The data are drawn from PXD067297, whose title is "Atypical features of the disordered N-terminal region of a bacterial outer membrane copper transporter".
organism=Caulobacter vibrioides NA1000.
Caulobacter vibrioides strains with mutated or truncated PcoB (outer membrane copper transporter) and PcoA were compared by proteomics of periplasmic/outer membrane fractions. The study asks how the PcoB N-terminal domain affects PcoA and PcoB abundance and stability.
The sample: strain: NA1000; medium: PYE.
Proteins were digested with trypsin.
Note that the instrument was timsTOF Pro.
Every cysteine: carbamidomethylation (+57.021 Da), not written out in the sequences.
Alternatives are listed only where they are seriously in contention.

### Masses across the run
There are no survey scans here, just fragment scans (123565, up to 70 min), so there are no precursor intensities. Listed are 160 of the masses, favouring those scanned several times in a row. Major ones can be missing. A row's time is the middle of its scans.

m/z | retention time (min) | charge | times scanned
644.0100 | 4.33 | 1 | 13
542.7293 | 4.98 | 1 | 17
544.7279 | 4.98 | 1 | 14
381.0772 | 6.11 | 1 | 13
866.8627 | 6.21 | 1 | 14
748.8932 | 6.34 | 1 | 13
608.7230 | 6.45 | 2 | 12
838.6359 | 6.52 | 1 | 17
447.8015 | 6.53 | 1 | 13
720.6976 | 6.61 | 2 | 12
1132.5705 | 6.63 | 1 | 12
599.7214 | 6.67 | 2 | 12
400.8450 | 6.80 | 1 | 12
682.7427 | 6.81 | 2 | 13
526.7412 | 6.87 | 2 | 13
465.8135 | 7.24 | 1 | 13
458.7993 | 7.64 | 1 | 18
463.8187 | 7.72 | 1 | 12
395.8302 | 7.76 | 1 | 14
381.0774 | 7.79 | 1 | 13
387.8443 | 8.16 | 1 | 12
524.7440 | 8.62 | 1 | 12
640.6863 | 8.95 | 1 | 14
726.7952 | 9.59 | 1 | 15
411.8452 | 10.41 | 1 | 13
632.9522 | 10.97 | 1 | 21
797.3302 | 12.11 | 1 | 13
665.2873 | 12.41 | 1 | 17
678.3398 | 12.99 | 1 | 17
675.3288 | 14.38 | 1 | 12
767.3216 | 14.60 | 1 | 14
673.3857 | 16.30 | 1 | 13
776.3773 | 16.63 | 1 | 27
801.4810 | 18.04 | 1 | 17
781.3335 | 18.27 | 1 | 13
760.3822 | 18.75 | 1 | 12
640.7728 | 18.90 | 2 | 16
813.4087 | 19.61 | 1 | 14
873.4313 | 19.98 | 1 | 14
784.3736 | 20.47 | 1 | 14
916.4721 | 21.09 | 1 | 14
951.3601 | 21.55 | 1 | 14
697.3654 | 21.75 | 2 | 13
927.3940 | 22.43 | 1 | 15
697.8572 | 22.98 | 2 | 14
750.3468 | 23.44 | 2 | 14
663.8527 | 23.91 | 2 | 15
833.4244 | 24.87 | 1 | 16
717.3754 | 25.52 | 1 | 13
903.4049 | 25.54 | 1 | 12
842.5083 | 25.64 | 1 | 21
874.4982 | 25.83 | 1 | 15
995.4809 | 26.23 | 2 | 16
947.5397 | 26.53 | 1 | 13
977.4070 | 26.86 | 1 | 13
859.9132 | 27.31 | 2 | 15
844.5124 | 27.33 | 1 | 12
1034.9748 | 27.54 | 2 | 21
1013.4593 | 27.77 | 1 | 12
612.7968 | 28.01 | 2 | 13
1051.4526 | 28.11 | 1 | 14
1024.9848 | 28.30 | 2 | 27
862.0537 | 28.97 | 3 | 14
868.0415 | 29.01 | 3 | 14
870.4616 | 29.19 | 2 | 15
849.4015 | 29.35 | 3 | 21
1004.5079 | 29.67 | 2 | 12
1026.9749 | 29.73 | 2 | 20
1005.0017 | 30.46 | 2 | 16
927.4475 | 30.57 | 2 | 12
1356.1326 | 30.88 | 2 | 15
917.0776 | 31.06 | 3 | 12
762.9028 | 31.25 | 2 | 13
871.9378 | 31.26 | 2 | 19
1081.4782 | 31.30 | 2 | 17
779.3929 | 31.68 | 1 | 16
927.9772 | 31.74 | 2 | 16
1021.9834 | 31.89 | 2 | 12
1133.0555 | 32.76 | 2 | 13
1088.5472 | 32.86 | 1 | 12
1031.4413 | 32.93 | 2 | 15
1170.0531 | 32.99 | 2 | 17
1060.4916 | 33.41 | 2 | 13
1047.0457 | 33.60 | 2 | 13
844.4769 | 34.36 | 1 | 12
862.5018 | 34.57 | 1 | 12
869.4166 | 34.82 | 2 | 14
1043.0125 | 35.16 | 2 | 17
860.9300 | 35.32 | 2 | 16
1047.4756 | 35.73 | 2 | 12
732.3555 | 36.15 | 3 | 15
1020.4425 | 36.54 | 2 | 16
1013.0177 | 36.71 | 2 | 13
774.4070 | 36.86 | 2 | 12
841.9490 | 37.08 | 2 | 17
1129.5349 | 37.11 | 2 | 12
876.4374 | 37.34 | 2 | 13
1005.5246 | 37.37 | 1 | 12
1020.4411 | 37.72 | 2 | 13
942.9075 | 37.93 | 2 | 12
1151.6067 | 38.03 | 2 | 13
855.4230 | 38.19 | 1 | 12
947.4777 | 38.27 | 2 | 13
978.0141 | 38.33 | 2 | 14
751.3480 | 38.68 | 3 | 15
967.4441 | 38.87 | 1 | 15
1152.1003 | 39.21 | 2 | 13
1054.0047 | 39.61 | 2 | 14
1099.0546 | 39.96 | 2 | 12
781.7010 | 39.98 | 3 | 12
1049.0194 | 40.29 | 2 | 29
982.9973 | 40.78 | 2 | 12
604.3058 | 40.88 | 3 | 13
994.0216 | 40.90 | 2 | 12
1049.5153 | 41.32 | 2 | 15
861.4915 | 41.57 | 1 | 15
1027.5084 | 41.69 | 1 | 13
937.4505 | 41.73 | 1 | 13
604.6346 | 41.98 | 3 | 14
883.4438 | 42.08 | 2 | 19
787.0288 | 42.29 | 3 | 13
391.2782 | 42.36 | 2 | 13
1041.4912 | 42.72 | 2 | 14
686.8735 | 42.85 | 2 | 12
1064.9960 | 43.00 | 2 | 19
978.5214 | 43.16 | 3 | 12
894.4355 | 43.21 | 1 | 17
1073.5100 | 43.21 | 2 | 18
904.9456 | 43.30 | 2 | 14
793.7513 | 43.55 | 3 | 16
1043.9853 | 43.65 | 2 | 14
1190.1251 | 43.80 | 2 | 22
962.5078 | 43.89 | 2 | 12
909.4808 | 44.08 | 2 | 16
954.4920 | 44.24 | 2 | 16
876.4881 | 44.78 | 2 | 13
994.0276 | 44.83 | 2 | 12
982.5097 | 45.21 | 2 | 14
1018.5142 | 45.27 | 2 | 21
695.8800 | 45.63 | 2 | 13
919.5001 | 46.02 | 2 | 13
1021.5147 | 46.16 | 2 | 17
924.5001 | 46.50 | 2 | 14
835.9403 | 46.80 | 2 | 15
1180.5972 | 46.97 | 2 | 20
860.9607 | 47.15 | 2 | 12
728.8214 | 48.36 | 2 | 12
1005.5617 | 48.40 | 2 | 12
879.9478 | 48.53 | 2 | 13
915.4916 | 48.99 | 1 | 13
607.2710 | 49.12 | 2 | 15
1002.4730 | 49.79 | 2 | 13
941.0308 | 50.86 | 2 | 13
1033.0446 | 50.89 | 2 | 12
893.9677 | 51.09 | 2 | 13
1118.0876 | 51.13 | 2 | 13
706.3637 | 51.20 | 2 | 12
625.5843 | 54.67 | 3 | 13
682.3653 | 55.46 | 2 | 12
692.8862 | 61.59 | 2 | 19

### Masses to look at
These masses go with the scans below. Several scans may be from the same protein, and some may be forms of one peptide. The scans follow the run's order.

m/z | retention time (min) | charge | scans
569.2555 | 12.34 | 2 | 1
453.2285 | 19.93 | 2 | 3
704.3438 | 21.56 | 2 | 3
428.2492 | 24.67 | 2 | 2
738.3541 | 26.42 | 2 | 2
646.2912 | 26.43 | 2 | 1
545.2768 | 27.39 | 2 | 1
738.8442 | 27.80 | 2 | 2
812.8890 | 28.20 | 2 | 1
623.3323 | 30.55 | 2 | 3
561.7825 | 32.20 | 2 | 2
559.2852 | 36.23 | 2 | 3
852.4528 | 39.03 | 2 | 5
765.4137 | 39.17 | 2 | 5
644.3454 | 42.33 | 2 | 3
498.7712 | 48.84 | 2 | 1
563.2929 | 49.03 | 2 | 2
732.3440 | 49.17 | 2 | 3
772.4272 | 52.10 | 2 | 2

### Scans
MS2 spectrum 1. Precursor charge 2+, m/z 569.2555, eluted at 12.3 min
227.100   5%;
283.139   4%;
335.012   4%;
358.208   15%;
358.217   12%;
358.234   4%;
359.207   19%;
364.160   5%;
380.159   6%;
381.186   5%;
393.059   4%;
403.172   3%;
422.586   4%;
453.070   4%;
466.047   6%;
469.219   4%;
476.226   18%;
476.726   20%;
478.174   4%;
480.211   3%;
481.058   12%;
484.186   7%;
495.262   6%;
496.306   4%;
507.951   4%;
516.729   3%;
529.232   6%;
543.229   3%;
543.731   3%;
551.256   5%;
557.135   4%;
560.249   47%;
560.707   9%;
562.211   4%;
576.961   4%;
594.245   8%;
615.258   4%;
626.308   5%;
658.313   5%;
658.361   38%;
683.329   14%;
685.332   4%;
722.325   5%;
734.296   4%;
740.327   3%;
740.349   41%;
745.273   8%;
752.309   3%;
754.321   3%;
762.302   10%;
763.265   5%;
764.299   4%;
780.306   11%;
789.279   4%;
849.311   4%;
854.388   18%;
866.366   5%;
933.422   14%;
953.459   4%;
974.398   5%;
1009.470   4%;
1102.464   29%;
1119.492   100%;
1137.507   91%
Best match: EGPNGGMHPNK (99%)
Marked peaks:
m/z 358.208: y3 +PNK
m/z 495.262: y4 +H
m/z 626.308: y5 +M
m/z 683.329: y6 +G
m/z 740.349: y7 +G
m/z 854.388: y8 +N
m/z 476.226: y9++ +P
m/z 780.306: b8
m/z 380.159: b4-H2O
m/z 762.302: b8-H2O
m/z 752.309: a8
m/z 560.249: p-H2O++
m/z 1137.507: p
m/z 594.245: int. PNGGMH
m/z 476.726: y9++ 13C

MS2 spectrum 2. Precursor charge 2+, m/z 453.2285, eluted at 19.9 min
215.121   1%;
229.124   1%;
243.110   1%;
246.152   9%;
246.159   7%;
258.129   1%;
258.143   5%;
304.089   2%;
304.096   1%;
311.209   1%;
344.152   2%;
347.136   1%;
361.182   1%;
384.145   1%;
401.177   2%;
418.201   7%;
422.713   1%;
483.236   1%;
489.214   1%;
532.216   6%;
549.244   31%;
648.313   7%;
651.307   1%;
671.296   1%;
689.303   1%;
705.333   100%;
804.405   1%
Best match: TVGVMGDAR (99%)
Marked peaks:
m/z 246.159: y2 +AR
m/z 361.182: y3 +D
m/z 418.201: y4 +G
m/z 549.244: y5 +M
m/z 648.313: y6 +V
m/z 705.333: y7 +G
m/z 804.405: y8 +V
m/z 258.143: b3 +TVG
m/z 344.152: y3-NH3
m/z 401.177: y4-NH3
m/z 532.216: y5-NH3
m/z 304.096: int. MGD

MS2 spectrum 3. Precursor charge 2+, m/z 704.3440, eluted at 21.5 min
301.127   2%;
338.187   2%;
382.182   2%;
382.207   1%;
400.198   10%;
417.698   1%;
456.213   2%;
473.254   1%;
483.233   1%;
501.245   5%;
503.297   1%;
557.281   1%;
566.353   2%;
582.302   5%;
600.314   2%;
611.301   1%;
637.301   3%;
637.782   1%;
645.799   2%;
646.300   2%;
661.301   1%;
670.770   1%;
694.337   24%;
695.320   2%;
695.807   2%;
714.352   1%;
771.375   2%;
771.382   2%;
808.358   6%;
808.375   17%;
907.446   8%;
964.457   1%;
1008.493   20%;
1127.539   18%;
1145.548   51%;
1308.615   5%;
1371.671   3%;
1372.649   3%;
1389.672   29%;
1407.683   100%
Best match: VYHTVNGPAMYR (99%)
Marked peaks:
m/z 338.187: y2 +YR
m/z 694.337: y6
m/z 808.375: y7 +N
m/z 907.446: y8 +V
m/z 1008.493: y9 +T
m/z 1145.548: y10 +H
m/z 1308.615: y11 +Y
m/z 400.198: b3 +VYH
m/z 501.245: b4 +T
m/z 600.314: b5 +V
m/z 714.352: b6 +N
m/z 771.375: b7 +G
m/z 1127.539: y10-H2O
m/z 645.799: y11-H2O++
m/z 646.300: y11-NH3++
m/z 382.182: b3-H2O
m/z 483.233: b4-H2O
m/z 582.302: b5-H2O
m/z 473.254: a4
m/z 1407.683: p
m/z 301.127: int. YH

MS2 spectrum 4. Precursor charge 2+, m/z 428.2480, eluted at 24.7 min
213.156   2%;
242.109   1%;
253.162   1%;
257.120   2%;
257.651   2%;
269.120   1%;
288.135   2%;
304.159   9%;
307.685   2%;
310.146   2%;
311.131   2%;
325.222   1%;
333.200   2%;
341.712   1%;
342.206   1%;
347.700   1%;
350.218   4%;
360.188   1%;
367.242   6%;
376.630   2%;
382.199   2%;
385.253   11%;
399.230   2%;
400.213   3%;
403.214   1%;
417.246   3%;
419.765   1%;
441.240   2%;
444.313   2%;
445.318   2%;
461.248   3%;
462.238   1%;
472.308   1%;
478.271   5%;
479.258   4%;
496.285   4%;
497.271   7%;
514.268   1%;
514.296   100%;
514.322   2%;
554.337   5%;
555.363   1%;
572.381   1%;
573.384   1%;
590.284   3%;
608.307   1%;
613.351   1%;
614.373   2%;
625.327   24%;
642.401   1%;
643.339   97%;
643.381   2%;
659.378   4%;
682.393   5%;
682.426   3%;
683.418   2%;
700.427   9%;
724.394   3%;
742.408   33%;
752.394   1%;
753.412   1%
Best match: LVEPLRE (99%)
Marked peaks:
m/z 304.159: y2 +RE
m/z 417.246: y3 +L
m/z 514.296: y4 +P
m/z 257.651: y4++
m/z 643.339: y5 +E
m/z 742.408: y6 +V
m/z 213.156: b2 +LV
m/z 342.206: b3 +E
m/z 399.230: y3-H2O
m/z 400.213: y3-NH3
m/z 496.285: y4-H2O
m/z 497.271: y4-NH3
m/z 625.327: y5-H2O
m/z 724.394: y6-H2O
m/z 367.242: int. PLR

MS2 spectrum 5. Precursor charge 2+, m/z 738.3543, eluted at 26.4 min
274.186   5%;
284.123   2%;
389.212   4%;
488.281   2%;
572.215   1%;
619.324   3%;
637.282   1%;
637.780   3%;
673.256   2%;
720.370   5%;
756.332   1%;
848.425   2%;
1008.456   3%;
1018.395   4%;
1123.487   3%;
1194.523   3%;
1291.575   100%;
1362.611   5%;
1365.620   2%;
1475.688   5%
Best match: LAPADCQTMVDVR (99%)
Marked peaks:
m/z 274.186: y2 +VR
m/z 389.212: y3 +D
m/z 488.281: y4 +V
m/z 619.324: y5 +M
m/z 720.370: y6 +T
m/z 848.425: y7 +Q
m/z 1008.456: y8 +C
m/z 1123.487: y9 +D
m/z 1194.523: y10 +A
m/z 1291.575: y11 +P
m/z 1362.611: y12 +A
m/z 756.332: b7
m/z 637.282: y11-H2O++
m/z 637.780: y11-NH3++
m/z 1475.688: p
m/z 284.123: int. PAD
m/z 572.215: int. PADCQ
m/z 673.256: int. PADCQT

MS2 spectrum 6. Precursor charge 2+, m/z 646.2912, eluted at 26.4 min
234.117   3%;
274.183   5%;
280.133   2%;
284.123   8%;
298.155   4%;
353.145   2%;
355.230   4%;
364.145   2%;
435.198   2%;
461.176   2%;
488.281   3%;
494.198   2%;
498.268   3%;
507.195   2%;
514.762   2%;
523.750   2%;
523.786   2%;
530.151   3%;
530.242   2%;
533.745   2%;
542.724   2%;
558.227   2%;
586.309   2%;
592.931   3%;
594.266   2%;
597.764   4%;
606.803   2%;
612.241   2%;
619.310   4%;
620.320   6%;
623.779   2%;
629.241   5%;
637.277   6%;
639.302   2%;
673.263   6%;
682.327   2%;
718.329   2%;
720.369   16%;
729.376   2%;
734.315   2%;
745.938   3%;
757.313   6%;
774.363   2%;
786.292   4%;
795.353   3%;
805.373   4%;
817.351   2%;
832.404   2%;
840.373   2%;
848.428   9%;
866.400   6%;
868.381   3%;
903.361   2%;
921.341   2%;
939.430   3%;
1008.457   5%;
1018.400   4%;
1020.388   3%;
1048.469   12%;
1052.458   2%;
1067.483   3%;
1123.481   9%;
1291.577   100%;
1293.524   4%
Compared with scan 5, the neutral mass is about 184.13 Da lighter. The peaks in common include that scan's y4, y6, y7, y8 and y9.
Best match: PADCQTMVDVR (99%)
Marked peaks:
m/z 488.281: y4
m/z 720.369: y6 +TM
m/z 848.428: y7 +Q
m/z 1008.457: y8 +C
m/z 1123.481: y9 +D
m/z 597.764: y10++ +A
m/z 284.123: b3 +PAD
m/z 673.263: b6 +CQT
m/z 903.361: b8 +MV
m/z 1018.400: b9 +D
m/z 786.292: b7-H2O
m/z 1291.577: p

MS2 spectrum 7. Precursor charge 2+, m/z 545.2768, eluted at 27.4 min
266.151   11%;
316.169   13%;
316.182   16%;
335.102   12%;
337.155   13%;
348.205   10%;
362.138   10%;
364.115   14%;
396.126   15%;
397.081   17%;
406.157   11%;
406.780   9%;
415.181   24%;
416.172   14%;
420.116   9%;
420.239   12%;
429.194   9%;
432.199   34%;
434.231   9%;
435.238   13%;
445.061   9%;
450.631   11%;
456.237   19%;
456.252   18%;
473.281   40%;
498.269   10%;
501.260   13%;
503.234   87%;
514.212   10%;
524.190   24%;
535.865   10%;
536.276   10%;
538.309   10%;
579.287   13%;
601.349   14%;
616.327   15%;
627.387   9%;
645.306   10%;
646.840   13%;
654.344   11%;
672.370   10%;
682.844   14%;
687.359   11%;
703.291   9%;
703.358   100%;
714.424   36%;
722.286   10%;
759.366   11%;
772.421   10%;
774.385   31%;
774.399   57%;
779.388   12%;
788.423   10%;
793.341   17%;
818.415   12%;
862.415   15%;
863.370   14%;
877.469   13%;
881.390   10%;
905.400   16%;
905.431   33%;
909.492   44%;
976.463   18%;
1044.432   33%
Best match: IAMASIAPCR (99%)
Marked peaks:
m/z 432.199: y3 +PCR
m/z 503.234: y4 +A
m/z 616.327: y5 +I
m/z 703.358: y6 +S
m/z 774.399: y7 +A
m/z 905.431: y8 +M
m/z 976.463: y9 +A
m/z 316.169: b3 +IAM
m/z 415.181: y3-NH3
m/z 536.276: p-H2O++

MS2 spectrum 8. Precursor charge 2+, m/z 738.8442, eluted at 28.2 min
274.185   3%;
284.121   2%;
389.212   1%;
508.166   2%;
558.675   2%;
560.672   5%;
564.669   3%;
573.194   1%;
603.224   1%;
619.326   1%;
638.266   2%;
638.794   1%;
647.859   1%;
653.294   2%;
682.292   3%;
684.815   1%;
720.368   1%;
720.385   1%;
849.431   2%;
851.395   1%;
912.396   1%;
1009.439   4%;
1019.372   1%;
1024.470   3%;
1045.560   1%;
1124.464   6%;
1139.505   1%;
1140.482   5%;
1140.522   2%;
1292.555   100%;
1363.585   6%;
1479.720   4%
Against scan 5, this peptide measures about 0.98 Da heavier. Shared peaks include that scan's y2, y3, y5 and y6. Moved by the same mass: that scan's y8 to 1009.439, y9 to 1124.464, y11 to 1292.555, y12 to 1363.585.
Best match: LAPADCQ(+0.98)TMVDVR (99%)
Marked peaks:
m/z 274.185: y2 +VR
m/z 389.212: y3 +D
m/z 619.326: y5 +MV
m/z 720.368: y6 +T
m/z 1009.439: y8 +CQ(+0.98)
m/z 1124.464: y9 +D
m/z 1292.555: y11 +PA
m/z 1363.585: y12 +A
m/z 682.292: y12++
m/z 638.266: y11-NH3++
m/z 284.121: int. PAD
m/z 573.194: int. PADCQ(+0.98)

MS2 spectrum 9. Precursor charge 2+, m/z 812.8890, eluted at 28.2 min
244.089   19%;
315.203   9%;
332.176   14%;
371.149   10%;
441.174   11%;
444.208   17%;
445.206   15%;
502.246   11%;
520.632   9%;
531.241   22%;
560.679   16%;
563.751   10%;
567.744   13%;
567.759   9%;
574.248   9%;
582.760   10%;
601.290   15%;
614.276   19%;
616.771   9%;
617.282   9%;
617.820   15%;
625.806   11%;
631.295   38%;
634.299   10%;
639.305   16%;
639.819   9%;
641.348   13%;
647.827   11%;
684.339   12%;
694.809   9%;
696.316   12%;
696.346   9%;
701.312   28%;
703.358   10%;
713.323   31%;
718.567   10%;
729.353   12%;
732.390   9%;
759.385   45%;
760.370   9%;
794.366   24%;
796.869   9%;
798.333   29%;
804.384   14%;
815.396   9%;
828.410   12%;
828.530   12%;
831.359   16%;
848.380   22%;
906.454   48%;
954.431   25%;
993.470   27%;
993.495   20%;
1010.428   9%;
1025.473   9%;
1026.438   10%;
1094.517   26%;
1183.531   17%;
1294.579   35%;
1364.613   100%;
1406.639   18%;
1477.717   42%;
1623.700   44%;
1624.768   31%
Best match: SLQDSTSFKPASDIE (99%)
Marked peaks:
m/z 631.295: y6
m/z 759.385: y7 +K
m/z 906.454: y8 +F
m/z 993.495: y9 +S
m/z 444.208: b4
m/z 531.241: b5 +S
m/z 1364.613: b13
m/z 1477.717: b14 +I
m/z 1406.639: y13-H2O
m/z 760.370: y14-H2O++
m/z 614.276: b6-H2O
m/z 701.312: b7-H2O
m/z 848.380: b8-H2O
m/z 804.384: p-NH3++
m/z 1624.768: p

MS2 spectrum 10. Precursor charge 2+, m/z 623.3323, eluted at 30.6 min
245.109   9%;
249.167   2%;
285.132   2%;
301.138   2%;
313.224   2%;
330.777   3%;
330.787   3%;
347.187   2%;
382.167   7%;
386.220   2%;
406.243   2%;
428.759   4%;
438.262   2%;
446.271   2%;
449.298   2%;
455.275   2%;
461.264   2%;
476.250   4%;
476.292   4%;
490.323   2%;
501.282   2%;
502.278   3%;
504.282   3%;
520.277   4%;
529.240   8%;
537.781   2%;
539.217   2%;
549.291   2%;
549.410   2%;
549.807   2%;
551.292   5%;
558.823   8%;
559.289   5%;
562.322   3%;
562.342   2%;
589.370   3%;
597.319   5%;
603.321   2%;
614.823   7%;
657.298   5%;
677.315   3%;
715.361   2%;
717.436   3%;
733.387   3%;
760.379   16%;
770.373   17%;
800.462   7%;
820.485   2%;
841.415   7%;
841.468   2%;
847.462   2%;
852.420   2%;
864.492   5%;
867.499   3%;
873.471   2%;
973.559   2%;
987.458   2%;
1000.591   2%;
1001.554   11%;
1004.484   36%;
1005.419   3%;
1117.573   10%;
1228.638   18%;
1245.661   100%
Best match: KIYALQFHPE (99%)
Marked peaks:
m/z 245.109: y2 +PE
m/z 382.167: y3 +H
m/z 529.240: y4 +F
m/z 657.298: y5 +Q
m/z 770.373: y6 +L
m/z 841.415: y7 +A
m/z 1004.484: y8 +Y
m/z 1117.573: y9 +I
m/z 559.289: y9++
m/z 476.292: b4
m/z 589.370: b5 +L
m/z 717.436: b6 +Q
m/z 864.492: b7 +F
m/z 1001.554: b8 +H
m/z 501.282: b8++
m/z 549.807: b9++ +P
m/z 987.458: y8-NH3
m/z 847.462: b7-NH3
m/z 973.559: a8
m/z 614.823: p-NH3++
m/z 1245.661: p
m/z 476.250: int. YALQ

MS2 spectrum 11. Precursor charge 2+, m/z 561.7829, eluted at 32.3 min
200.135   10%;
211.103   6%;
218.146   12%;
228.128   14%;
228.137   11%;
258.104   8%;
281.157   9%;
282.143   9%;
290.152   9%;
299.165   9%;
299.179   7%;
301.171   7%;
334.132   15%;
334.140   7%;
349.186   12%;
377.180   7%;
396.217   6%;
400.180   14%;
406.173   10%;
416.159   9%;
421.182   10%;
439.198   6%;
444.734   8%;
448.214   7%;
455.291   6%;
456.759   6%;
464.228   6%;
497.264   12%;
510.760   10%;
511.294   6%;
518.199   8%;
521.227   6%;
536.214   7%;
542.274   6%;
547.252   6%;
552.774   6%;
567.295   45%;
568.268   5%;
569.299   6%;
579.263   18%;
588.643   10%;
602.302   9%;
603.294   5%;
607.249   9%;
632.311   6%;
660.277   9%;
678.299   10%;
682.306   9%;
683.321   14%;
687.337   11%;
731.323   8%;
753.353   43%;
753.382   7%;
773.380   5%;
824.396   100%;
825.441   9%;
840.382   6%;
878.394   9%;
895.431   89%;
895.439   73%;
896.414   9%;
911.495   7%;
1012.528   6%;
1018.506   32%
Best match: NLAAADAFMAK (99%)
Marked peaks:
m/z 218.146: y2 +AK
m/z 349.186: y3 +M
m/z 567.295: y5 +AF
m/z 682.306: y6 +D
m/z 753.353: y7 +A
m/z 377.180: y7++
m/z 824.396: y8 +A
m/z 895.431: y9 +A
m/z 448.214: y9++
m/z 228.137: b2 +NL
m/z 299.165: b3 +A
m/z 878.394: y9-NH3
m/z 211.103: b2-NH3
m/z 281.157: b3-H2O
m/z 282.143: b3-NH3
m/z 200.135: a2
m/z 552.774: p-H2O++
m/z 258.104: int. AAD

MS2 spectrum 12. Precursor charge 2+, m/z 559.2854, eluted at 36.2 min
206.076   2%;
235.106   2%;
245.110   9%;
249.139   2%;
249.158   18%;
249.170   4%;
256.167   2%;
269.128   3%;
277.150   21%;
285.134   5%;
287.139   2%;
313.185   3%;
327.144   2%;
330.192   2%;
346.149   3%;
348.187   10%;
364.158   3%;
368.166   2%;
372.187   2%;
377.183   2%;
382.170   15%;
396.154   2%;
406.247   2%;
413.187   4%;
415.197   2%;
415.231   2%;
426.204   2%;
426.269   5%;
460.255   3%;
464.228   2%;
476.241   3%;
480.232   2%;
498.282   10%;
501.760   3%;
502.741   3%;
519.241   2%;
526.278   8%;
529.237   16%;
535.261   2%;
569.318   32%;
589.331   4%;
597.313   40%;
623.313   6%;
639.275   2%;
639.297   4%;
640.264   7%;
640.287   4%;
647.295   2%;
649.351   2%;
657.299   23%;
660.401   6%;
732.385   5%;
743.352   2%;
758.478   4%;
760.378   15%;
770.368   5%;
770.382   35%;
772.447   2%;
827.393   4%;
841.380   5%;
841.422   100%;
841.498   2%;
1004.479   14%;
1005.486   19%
Compared with scan 10, the neutral mass is about 128.09 Da lighter. Shared peaks include scan 10's y2, y3, y4, y5, y6, y7 and y8. Shifted by that mass: scan 10's b6 to 589.331 (b5 here).
Best match: IYALQFHPE (99%)
Marked peaks:
m/z 245.110: y2 +PE
m/z 382.170: y3 +H
m/z 529.237: y4 +F
m/z 657.299: y5 +Q
m/z 770.382: y6 +L
m/z 841.422: y7 +A
m/z 1004.479: y8 +Y
m/z 502.741: y8++
m/z 277.150: b2 +IY
m/z 348.187: b3 +A
m/z 589.331: b5 +LQ
m/z 364.158: y3-H2O
m/z 639.297: y5-H2O
m/z 640.264: y5-NH3
m/z 377.183: y6-NH3++
m/z 249.158: a2
m/z 235.106: int. YA
m/z 285.134: int. FH
m/z 313.185: int. ALQ
m/z 460.255: int. ALQF

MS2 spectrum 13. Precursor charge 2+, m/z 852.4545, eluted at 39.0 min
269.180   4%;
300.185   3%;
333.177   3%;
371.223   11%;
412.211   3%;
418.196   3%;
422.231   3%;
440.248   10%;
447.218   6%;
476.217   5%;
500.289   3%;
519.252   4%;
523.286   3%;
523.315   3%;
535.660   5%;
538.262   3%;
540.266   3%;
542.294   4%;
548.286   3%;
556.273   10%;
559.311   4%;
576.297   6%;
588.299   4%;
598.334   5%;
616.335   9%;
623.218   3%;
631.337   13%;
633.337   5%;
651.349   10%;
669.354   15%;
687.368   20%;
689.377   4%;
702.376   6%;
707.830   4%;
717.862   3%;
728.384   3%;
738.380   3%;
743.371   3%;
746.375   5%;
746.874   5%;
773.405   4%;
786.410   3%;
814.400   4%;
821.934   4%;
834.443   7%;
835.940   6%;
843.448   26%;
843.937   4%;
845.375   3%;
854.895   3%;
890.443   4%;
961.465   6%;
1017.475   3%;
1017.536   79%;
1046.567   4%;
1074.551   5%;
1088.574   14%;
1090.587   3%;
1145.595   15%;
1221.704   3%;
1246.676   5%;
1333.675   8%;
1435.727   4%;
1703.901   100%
Best match: VIGTSTGAPFAAIANDAK (99%)
Marked peaks:
m/z 333.177: y3 +DAK
m/z 447.218: y4 +N
m/z 631.337: y6 +IA
m/z 702.376: y7 +A
m/z 773.405: y8 +A
m/z 1017.536: y10 +PF
m/z 1088.574: y11 +A
m/z 1145.595: y12 +G
m/z 1333.675: y14 +ST
m/z 717.862: y15++ +T
m/z 746.375: y16++ +G
m/z 371.223: b4
m/z 559.311: b6 +ST
m/z 616.335: b7 +G
m/z 687.368: b8 +A
m/z 440.248: b5-H2O
m/z 669.354: b8-H2O
m/z 843.448: p-H2O++
m/z 843.937: p-NH3++
m/z 1703.901: p
m/z 500.289: int. PFAAI
m/z 746.874: y16++ 13C

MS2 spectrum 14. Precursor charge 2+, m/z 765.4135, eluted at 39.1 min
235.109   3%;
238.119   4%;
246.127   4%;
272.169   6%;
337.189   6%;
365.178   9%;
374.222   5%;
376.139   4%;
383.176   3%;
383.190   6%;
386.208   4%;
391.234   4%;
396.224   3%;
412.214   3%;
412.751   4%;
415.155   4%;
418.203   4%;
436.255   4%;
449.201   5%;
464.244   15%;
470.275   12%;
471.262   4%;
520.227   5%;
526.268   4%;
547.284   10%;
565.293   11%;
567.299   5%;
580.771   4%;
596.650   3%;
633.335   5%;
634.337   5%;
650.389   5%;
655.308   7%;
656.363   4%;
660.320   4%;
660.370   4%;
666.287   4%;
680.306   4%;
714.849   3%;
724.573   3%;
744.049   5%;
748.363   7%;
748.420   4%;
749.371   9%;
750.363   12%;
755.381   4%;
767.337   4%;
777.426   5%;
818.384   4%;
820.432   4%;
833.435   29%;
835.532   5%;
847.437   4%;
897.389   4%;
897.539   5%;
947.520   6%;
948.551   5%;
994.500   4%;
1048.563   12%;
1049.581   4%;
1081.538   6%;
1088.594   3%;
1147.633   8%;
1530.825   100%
Best match: EPGVVTLPQ(+0.98)GLQYK (30%); else EPGVVTLPQGLQ(+0.98)YK (25%); else other (45%)
The doubt is over which residue is modified.
Marked peaks, taking the likeliest candidate:
m/z 947.520: y8
m/z 1048.563: y9 +T
m/z 1147.633: y10 +V
m/z 383.190: b4
m/z 365.178: b4-H2O
m/z 464.244: b5-H2O
m/z 565.293: b6-H2O

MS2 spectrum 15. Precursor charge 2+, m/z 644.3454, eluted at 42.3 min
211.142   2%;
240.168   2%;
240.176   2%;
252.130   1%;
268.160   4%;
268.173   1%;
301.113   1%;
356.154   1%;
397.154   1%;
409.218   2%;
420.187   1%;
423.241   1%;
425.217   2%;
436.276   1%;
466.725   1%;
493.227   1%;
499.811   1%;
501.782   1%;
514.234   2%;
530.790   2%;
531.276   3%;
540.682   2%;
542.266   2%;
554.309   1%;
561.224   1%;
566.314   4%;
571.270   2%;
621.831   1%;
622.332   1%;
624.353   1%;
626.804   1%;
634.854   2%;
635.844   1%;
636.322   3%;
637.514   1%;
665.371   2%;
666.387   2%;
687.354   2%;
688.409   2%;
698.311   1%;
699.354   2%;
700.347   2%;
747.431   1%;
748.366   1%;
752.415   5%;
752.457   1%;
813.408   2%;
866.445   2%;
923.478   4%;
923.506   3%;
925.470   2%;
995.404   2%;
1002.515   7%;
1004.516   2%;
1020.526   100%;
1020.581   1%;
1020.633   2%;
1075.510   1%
Best match: GPIPGNSVMIFR (99%)
Marked peaks:
m/z 566.314: y4
m/z 665.371: y5 +V
m/z 752.415: y6 +S
m/z 866.445: y7 +N
m/z 923.478: y8 +G
m/z 1020.526: y9 +P
m/z 268.160: b3 +GPI
m/z 425.217: y7-NH3++
m/z 1002.515: y9-H2O
m/z 240.168: a3
m/z 635.844: p-NH3++
m/z 211.142: int. PI
m/z 356.154: int. PGNS

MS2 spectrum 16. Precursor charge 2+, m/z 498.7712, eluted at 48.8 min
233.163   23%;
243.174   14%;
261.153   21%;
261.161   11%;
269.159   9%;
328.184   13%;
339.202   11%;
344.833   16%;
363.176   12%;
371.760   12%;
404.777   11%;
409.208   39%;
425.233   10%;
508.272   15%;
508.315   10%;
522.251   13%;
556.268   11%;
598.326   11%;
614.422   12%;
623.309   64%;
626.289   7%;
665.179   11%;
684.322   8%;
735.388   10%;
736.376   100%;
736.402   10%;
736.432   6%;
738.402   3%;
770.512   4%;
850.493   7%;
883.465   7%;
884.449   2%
Best match: LFIDVFDK (99%)
Marked peaks:
m/z 409.208: y3 +FDK
m/z 508.272: y4 +V
m/z 623.309: y5 +D
m/z 736.376: y6 +I
m/z 883.465: y7 +F
m/z 261.161: b2 +LF
m/z 233.163: a2

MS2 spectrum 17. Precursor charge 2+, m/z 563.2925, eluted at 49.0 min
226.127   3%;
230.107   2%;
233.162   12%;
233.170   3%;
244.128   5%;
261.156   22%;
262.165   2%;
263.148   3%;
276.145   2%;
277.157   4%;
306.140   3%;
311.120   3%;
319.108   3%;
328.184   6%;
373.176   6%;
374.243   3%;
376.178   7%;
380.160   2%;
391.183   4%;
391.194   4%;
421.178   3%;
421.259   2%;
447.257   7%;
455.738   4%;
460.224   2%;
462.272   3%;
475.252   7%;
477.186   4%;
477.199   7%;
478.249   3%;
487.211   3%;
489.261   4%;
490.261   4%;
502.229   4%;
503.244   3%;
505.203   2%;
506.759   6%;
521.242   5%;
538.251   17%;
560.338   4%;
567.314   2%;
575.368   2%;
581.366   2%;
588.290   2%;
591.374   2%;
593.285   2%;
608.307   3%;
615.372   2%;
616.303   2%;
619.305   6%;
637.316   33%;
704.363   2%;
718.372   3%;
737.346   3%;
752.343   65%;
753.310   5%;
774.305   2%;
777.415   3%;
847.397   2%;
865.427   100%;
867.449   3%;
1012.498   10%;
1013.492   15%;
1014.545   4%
Compared with scan 16, the neutral mass is about 129.04 Da heavier. Recurring here: scan 16's b2. Shifted by that mass: that scan's y3 to 538.251 (y4 here), y4 to 637.316 (y5 here), y5 to 752.343 (y6 here), y6 to 865.427 (y7 here), y7 to 1012.498 (y8 here).
Best match: LFIDVFDKE (99%)
Marked peaks:
m/z 391.183: y3 +DKE
m/z 538.251: y4 +F
m/z 637.316: y5 +V
m/z 752.343: y6 +D
m/z 865.427: y7 +I
m/z 1012.498: y8 +F
m/z 506.759: y8++
m/z 261.156: b2 +LF
m/z 374.243: b3 +I
m/z 489.261: b4 +D
m/z 373.176: y3-H2O
m/z 619.305: y5-H2O
m/z 233.162: a2
m/z 244.128: int. DK
m/z 328.184: int. IDV
m/z 391.194: int. FDK
m/z 475.252: int. FIDV
m/z 477.199: int. DVFD
m/z 490.261: int. VFDK

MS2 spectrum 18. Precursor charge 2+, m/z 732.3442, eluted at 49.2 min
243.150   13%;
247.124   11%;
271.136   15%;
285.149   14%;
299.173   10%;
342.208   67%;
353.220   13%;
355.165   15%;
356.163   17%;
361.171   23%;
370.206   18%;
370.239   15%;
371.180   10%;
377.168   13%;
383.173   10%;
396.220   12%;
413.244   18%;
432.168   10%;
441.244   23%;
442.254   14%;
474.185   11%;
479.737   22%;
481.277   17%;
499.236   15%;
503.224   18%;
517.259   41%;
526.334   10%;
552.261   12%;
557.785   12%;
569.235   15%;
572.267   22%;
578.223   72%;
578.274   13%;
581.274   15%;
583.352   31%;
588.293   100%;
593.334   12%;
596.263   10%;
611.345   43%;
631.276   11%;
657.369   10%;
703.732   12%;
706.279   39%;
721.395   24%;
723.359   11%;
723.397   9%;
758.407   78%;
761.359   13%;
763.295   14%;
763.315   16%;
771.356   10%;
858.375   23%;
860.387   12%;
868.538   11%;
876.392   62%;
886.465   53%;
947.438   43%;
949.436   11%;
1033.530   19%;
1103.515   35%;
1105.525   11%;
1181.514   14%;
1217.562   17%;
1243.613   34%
Best match: DSPMFQGLAGVGGVE (99%)
Marked peaks:
m/z 247.124: y2 +VE
m/z 361.171: y4 +GG
m/z 517.259: y6 +GV
m/z 588.293: y7 +A
m/z 758.407: y9 +GL
m/z 886.465: y10 +Q
m/z 1033.530: y11 +F
m/z 578.223: b5
m/z 706.279: b6 +Q
m/z 763.315: b7 +G
m/z 876.392: b8 +L
m/z 947.438: b9 +A
m/z 1103.515: b11 +GV
m/z 1217.562: b13 +GG
m/z 1243.613: y13-H2O
m/z 858.375: b8-H2O
m/z 299.173: int. QGL
m/z 370.206: int. QGLA

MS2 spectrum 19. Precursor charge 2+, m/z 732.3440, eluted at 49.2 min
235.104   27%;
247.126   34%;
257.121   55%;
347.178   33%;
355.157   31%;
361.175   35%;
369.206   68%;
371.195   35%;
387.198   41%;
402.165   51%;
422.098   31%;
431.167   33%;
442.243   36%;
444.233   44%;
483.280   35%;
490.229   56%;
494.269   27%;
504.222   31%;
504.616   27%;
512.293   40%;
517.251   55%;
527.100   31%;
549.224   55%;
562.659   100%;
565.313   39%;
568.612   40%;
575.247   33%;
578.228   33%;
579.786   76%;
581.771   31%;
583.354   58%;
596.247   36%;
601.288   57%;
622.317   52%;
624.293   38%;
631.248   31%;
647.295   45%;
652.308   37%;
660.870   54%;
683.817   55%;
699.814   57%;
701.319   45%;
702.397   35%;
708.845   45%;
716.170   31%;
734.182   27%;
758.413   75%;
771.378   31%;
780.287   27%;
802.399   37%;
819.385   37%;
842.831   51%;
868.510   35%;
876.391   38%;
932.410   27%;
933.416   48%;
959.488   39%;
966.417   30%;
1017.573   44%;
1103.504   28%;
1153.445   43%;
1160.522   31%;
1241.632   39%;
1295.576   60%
Same precursor as scan 18 and at about the same time. Recurring here: that scan's b5, b8, b11, y2, y4 and y9.
Best match: DSPMFQGLAGVGGVE (80%); else other (20%)
Marked peaks:
m/z 247.126: y2 +VE
m/z 361.175: y4 +GG
m/z 758.413: y9
m/z 431.167: b4
m/z 578.228: b5 +F
m/z 876.391: b8 +QGL
m/z 1103.504: b11 +AGV
m/z 1160.522: b12 +G

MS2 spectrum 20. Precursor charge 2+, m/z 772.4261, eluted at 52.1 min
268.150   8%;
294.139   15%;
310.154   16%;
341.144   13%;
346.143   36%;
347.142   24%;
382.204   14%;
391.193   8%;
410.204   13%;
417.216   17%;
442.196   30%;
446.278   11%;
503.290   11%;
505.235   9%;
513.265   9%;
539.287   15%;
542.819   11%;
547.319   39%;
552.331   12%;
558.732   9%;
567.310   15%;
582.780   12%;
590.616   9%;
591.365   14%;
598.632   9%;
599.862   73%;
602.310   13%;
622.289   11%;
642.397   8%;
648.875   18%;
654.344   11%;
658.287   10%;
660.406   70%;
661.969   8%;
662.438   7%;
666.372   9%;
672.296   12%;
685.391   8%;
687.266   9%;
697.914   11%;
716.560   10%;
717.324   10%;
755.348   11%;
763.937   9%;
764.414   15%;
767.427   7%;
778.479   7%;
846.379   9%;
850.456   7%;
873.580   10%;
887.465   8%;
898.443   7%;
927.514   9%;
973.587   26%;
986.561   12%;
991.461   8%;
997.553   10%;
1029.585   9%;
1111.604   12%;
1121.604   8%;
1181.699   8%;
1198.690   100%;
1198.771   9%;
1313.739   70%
Best match: MVDPQTVLLTGLTR (99%)
Marked peaks:
m/z 446.278: y4
m/z 547.319: y5 +T
m/z 660.406: y6 +L
m/z 973.587: y9 +TVL
m/z 599.862: y11++ +PQ
m/z 1313.739: y12 +D
m/z 346.143: b3 +MVD
m/z 672.296: b6 +PQT
m/z 997.553: b9 +VLL
m/z 642.397: y6-H2O
m/z 542.819: y10-NH3++
m/z 1181.699: y11-NH3
m/z 697.914: y13-H2O++
m/z 341.144: int. DPQ
m/z 442.196: int. DPQT

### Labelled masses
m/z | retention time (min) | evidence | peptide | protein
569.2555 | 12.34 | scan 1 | EGPNGGMHPNK | Peptidyl-prolyl cis-trans isomerase (A0A0H3CFU0)
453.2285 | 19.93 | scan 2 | TVGVMGDAR | guaA
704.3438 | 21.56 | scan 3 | VYHTVNGPAMYR | guaA
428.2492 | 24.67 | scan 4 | LVEPLRE | guaA
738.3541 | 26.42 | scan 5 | LAPADCQTMVDVR | chorismate mutase (A0A0H3C6N4)
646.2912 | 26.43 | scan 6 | PADCQTMVDVR | chorismate mutase (A0A0H3C6N4)
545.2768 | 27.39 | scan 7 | IAMASIAPCR | TldD/PmbA family protein (A0A0H3CB00)
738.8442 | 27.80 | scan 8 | LAPADCQ(+0.98)TMVDVR | chorismate mutase (A0A0H3C6N4)
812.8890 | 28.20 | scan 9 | SLQDSTSFKPASDIE | TldD/PmbA family protein (A0A0H3CB00)
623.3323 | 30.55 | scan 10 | KIYALQFHPE | guaA
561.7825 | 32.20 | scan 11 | NLAAADAFMAK | Peptidyl-prolyl cis-trans isomerase (A0A0H3CFU0)
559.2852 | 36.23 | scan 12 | IYALQFHPE | guaA
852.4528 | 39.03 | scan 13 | VIGTSTGAPFAAIANDAK | guaA
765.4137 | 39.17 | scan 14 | EPGVVTLPQ(+0.98)GLQYK (only a guess) | Peptidyl-prolyl cis-trans isomerase (A0A0H3CFU0), if the peptide is right
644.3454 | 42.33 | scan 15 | GPIPGNSVMIFR | Peptidyl-prolyl cis-trans isomerase (A0A0H3CFU0)
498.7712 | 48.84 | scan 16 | LFIDVFDK | guaA
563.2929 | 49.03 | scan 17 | LFIDVFDKE | guaA
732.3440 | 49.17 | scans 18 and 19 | DSPMFQGLAGVGGVE | guaA
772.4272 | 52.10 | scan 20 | MVDPQTVLLTGLTR | TldD/PmbA family protein (A0A0H3CB00)

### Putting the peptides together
- Scans 1, 11 and 15: 3 peptides of Peptidyl-prolyl cis-trans isomerase (CCNA_03751, A0A0H3CFU0). These scans cover residues 34-44, 65-75 and 143-154 of its 170 residues. Scan 14 may belong here too.
- Scans 2, 3, 4, 10, 12, 13, 16, 17 and 18: 9 peptides of GMP synthase [glutamine-hydrolyzing] (guaA, B8GVI7). These scans cover residues 118-132, 151-190, 309-317, 367-373 and 451-459 of its 520 residues. Scan 19 may belong here too.
- Scans 5, 6 and 8: 2 peptides of chorismate mutase (CCNA_01173, A0A0H3C6N4). These scans cover residues 12-24 of its 109 residues.
- Scans 7, 9 and 20: 3 peptides of TldD/PmbA family protein (CCNA_02915, A0A0H3CB00). These scans cover residues 128-137, 191-205 and 363-376 of its 441 residues.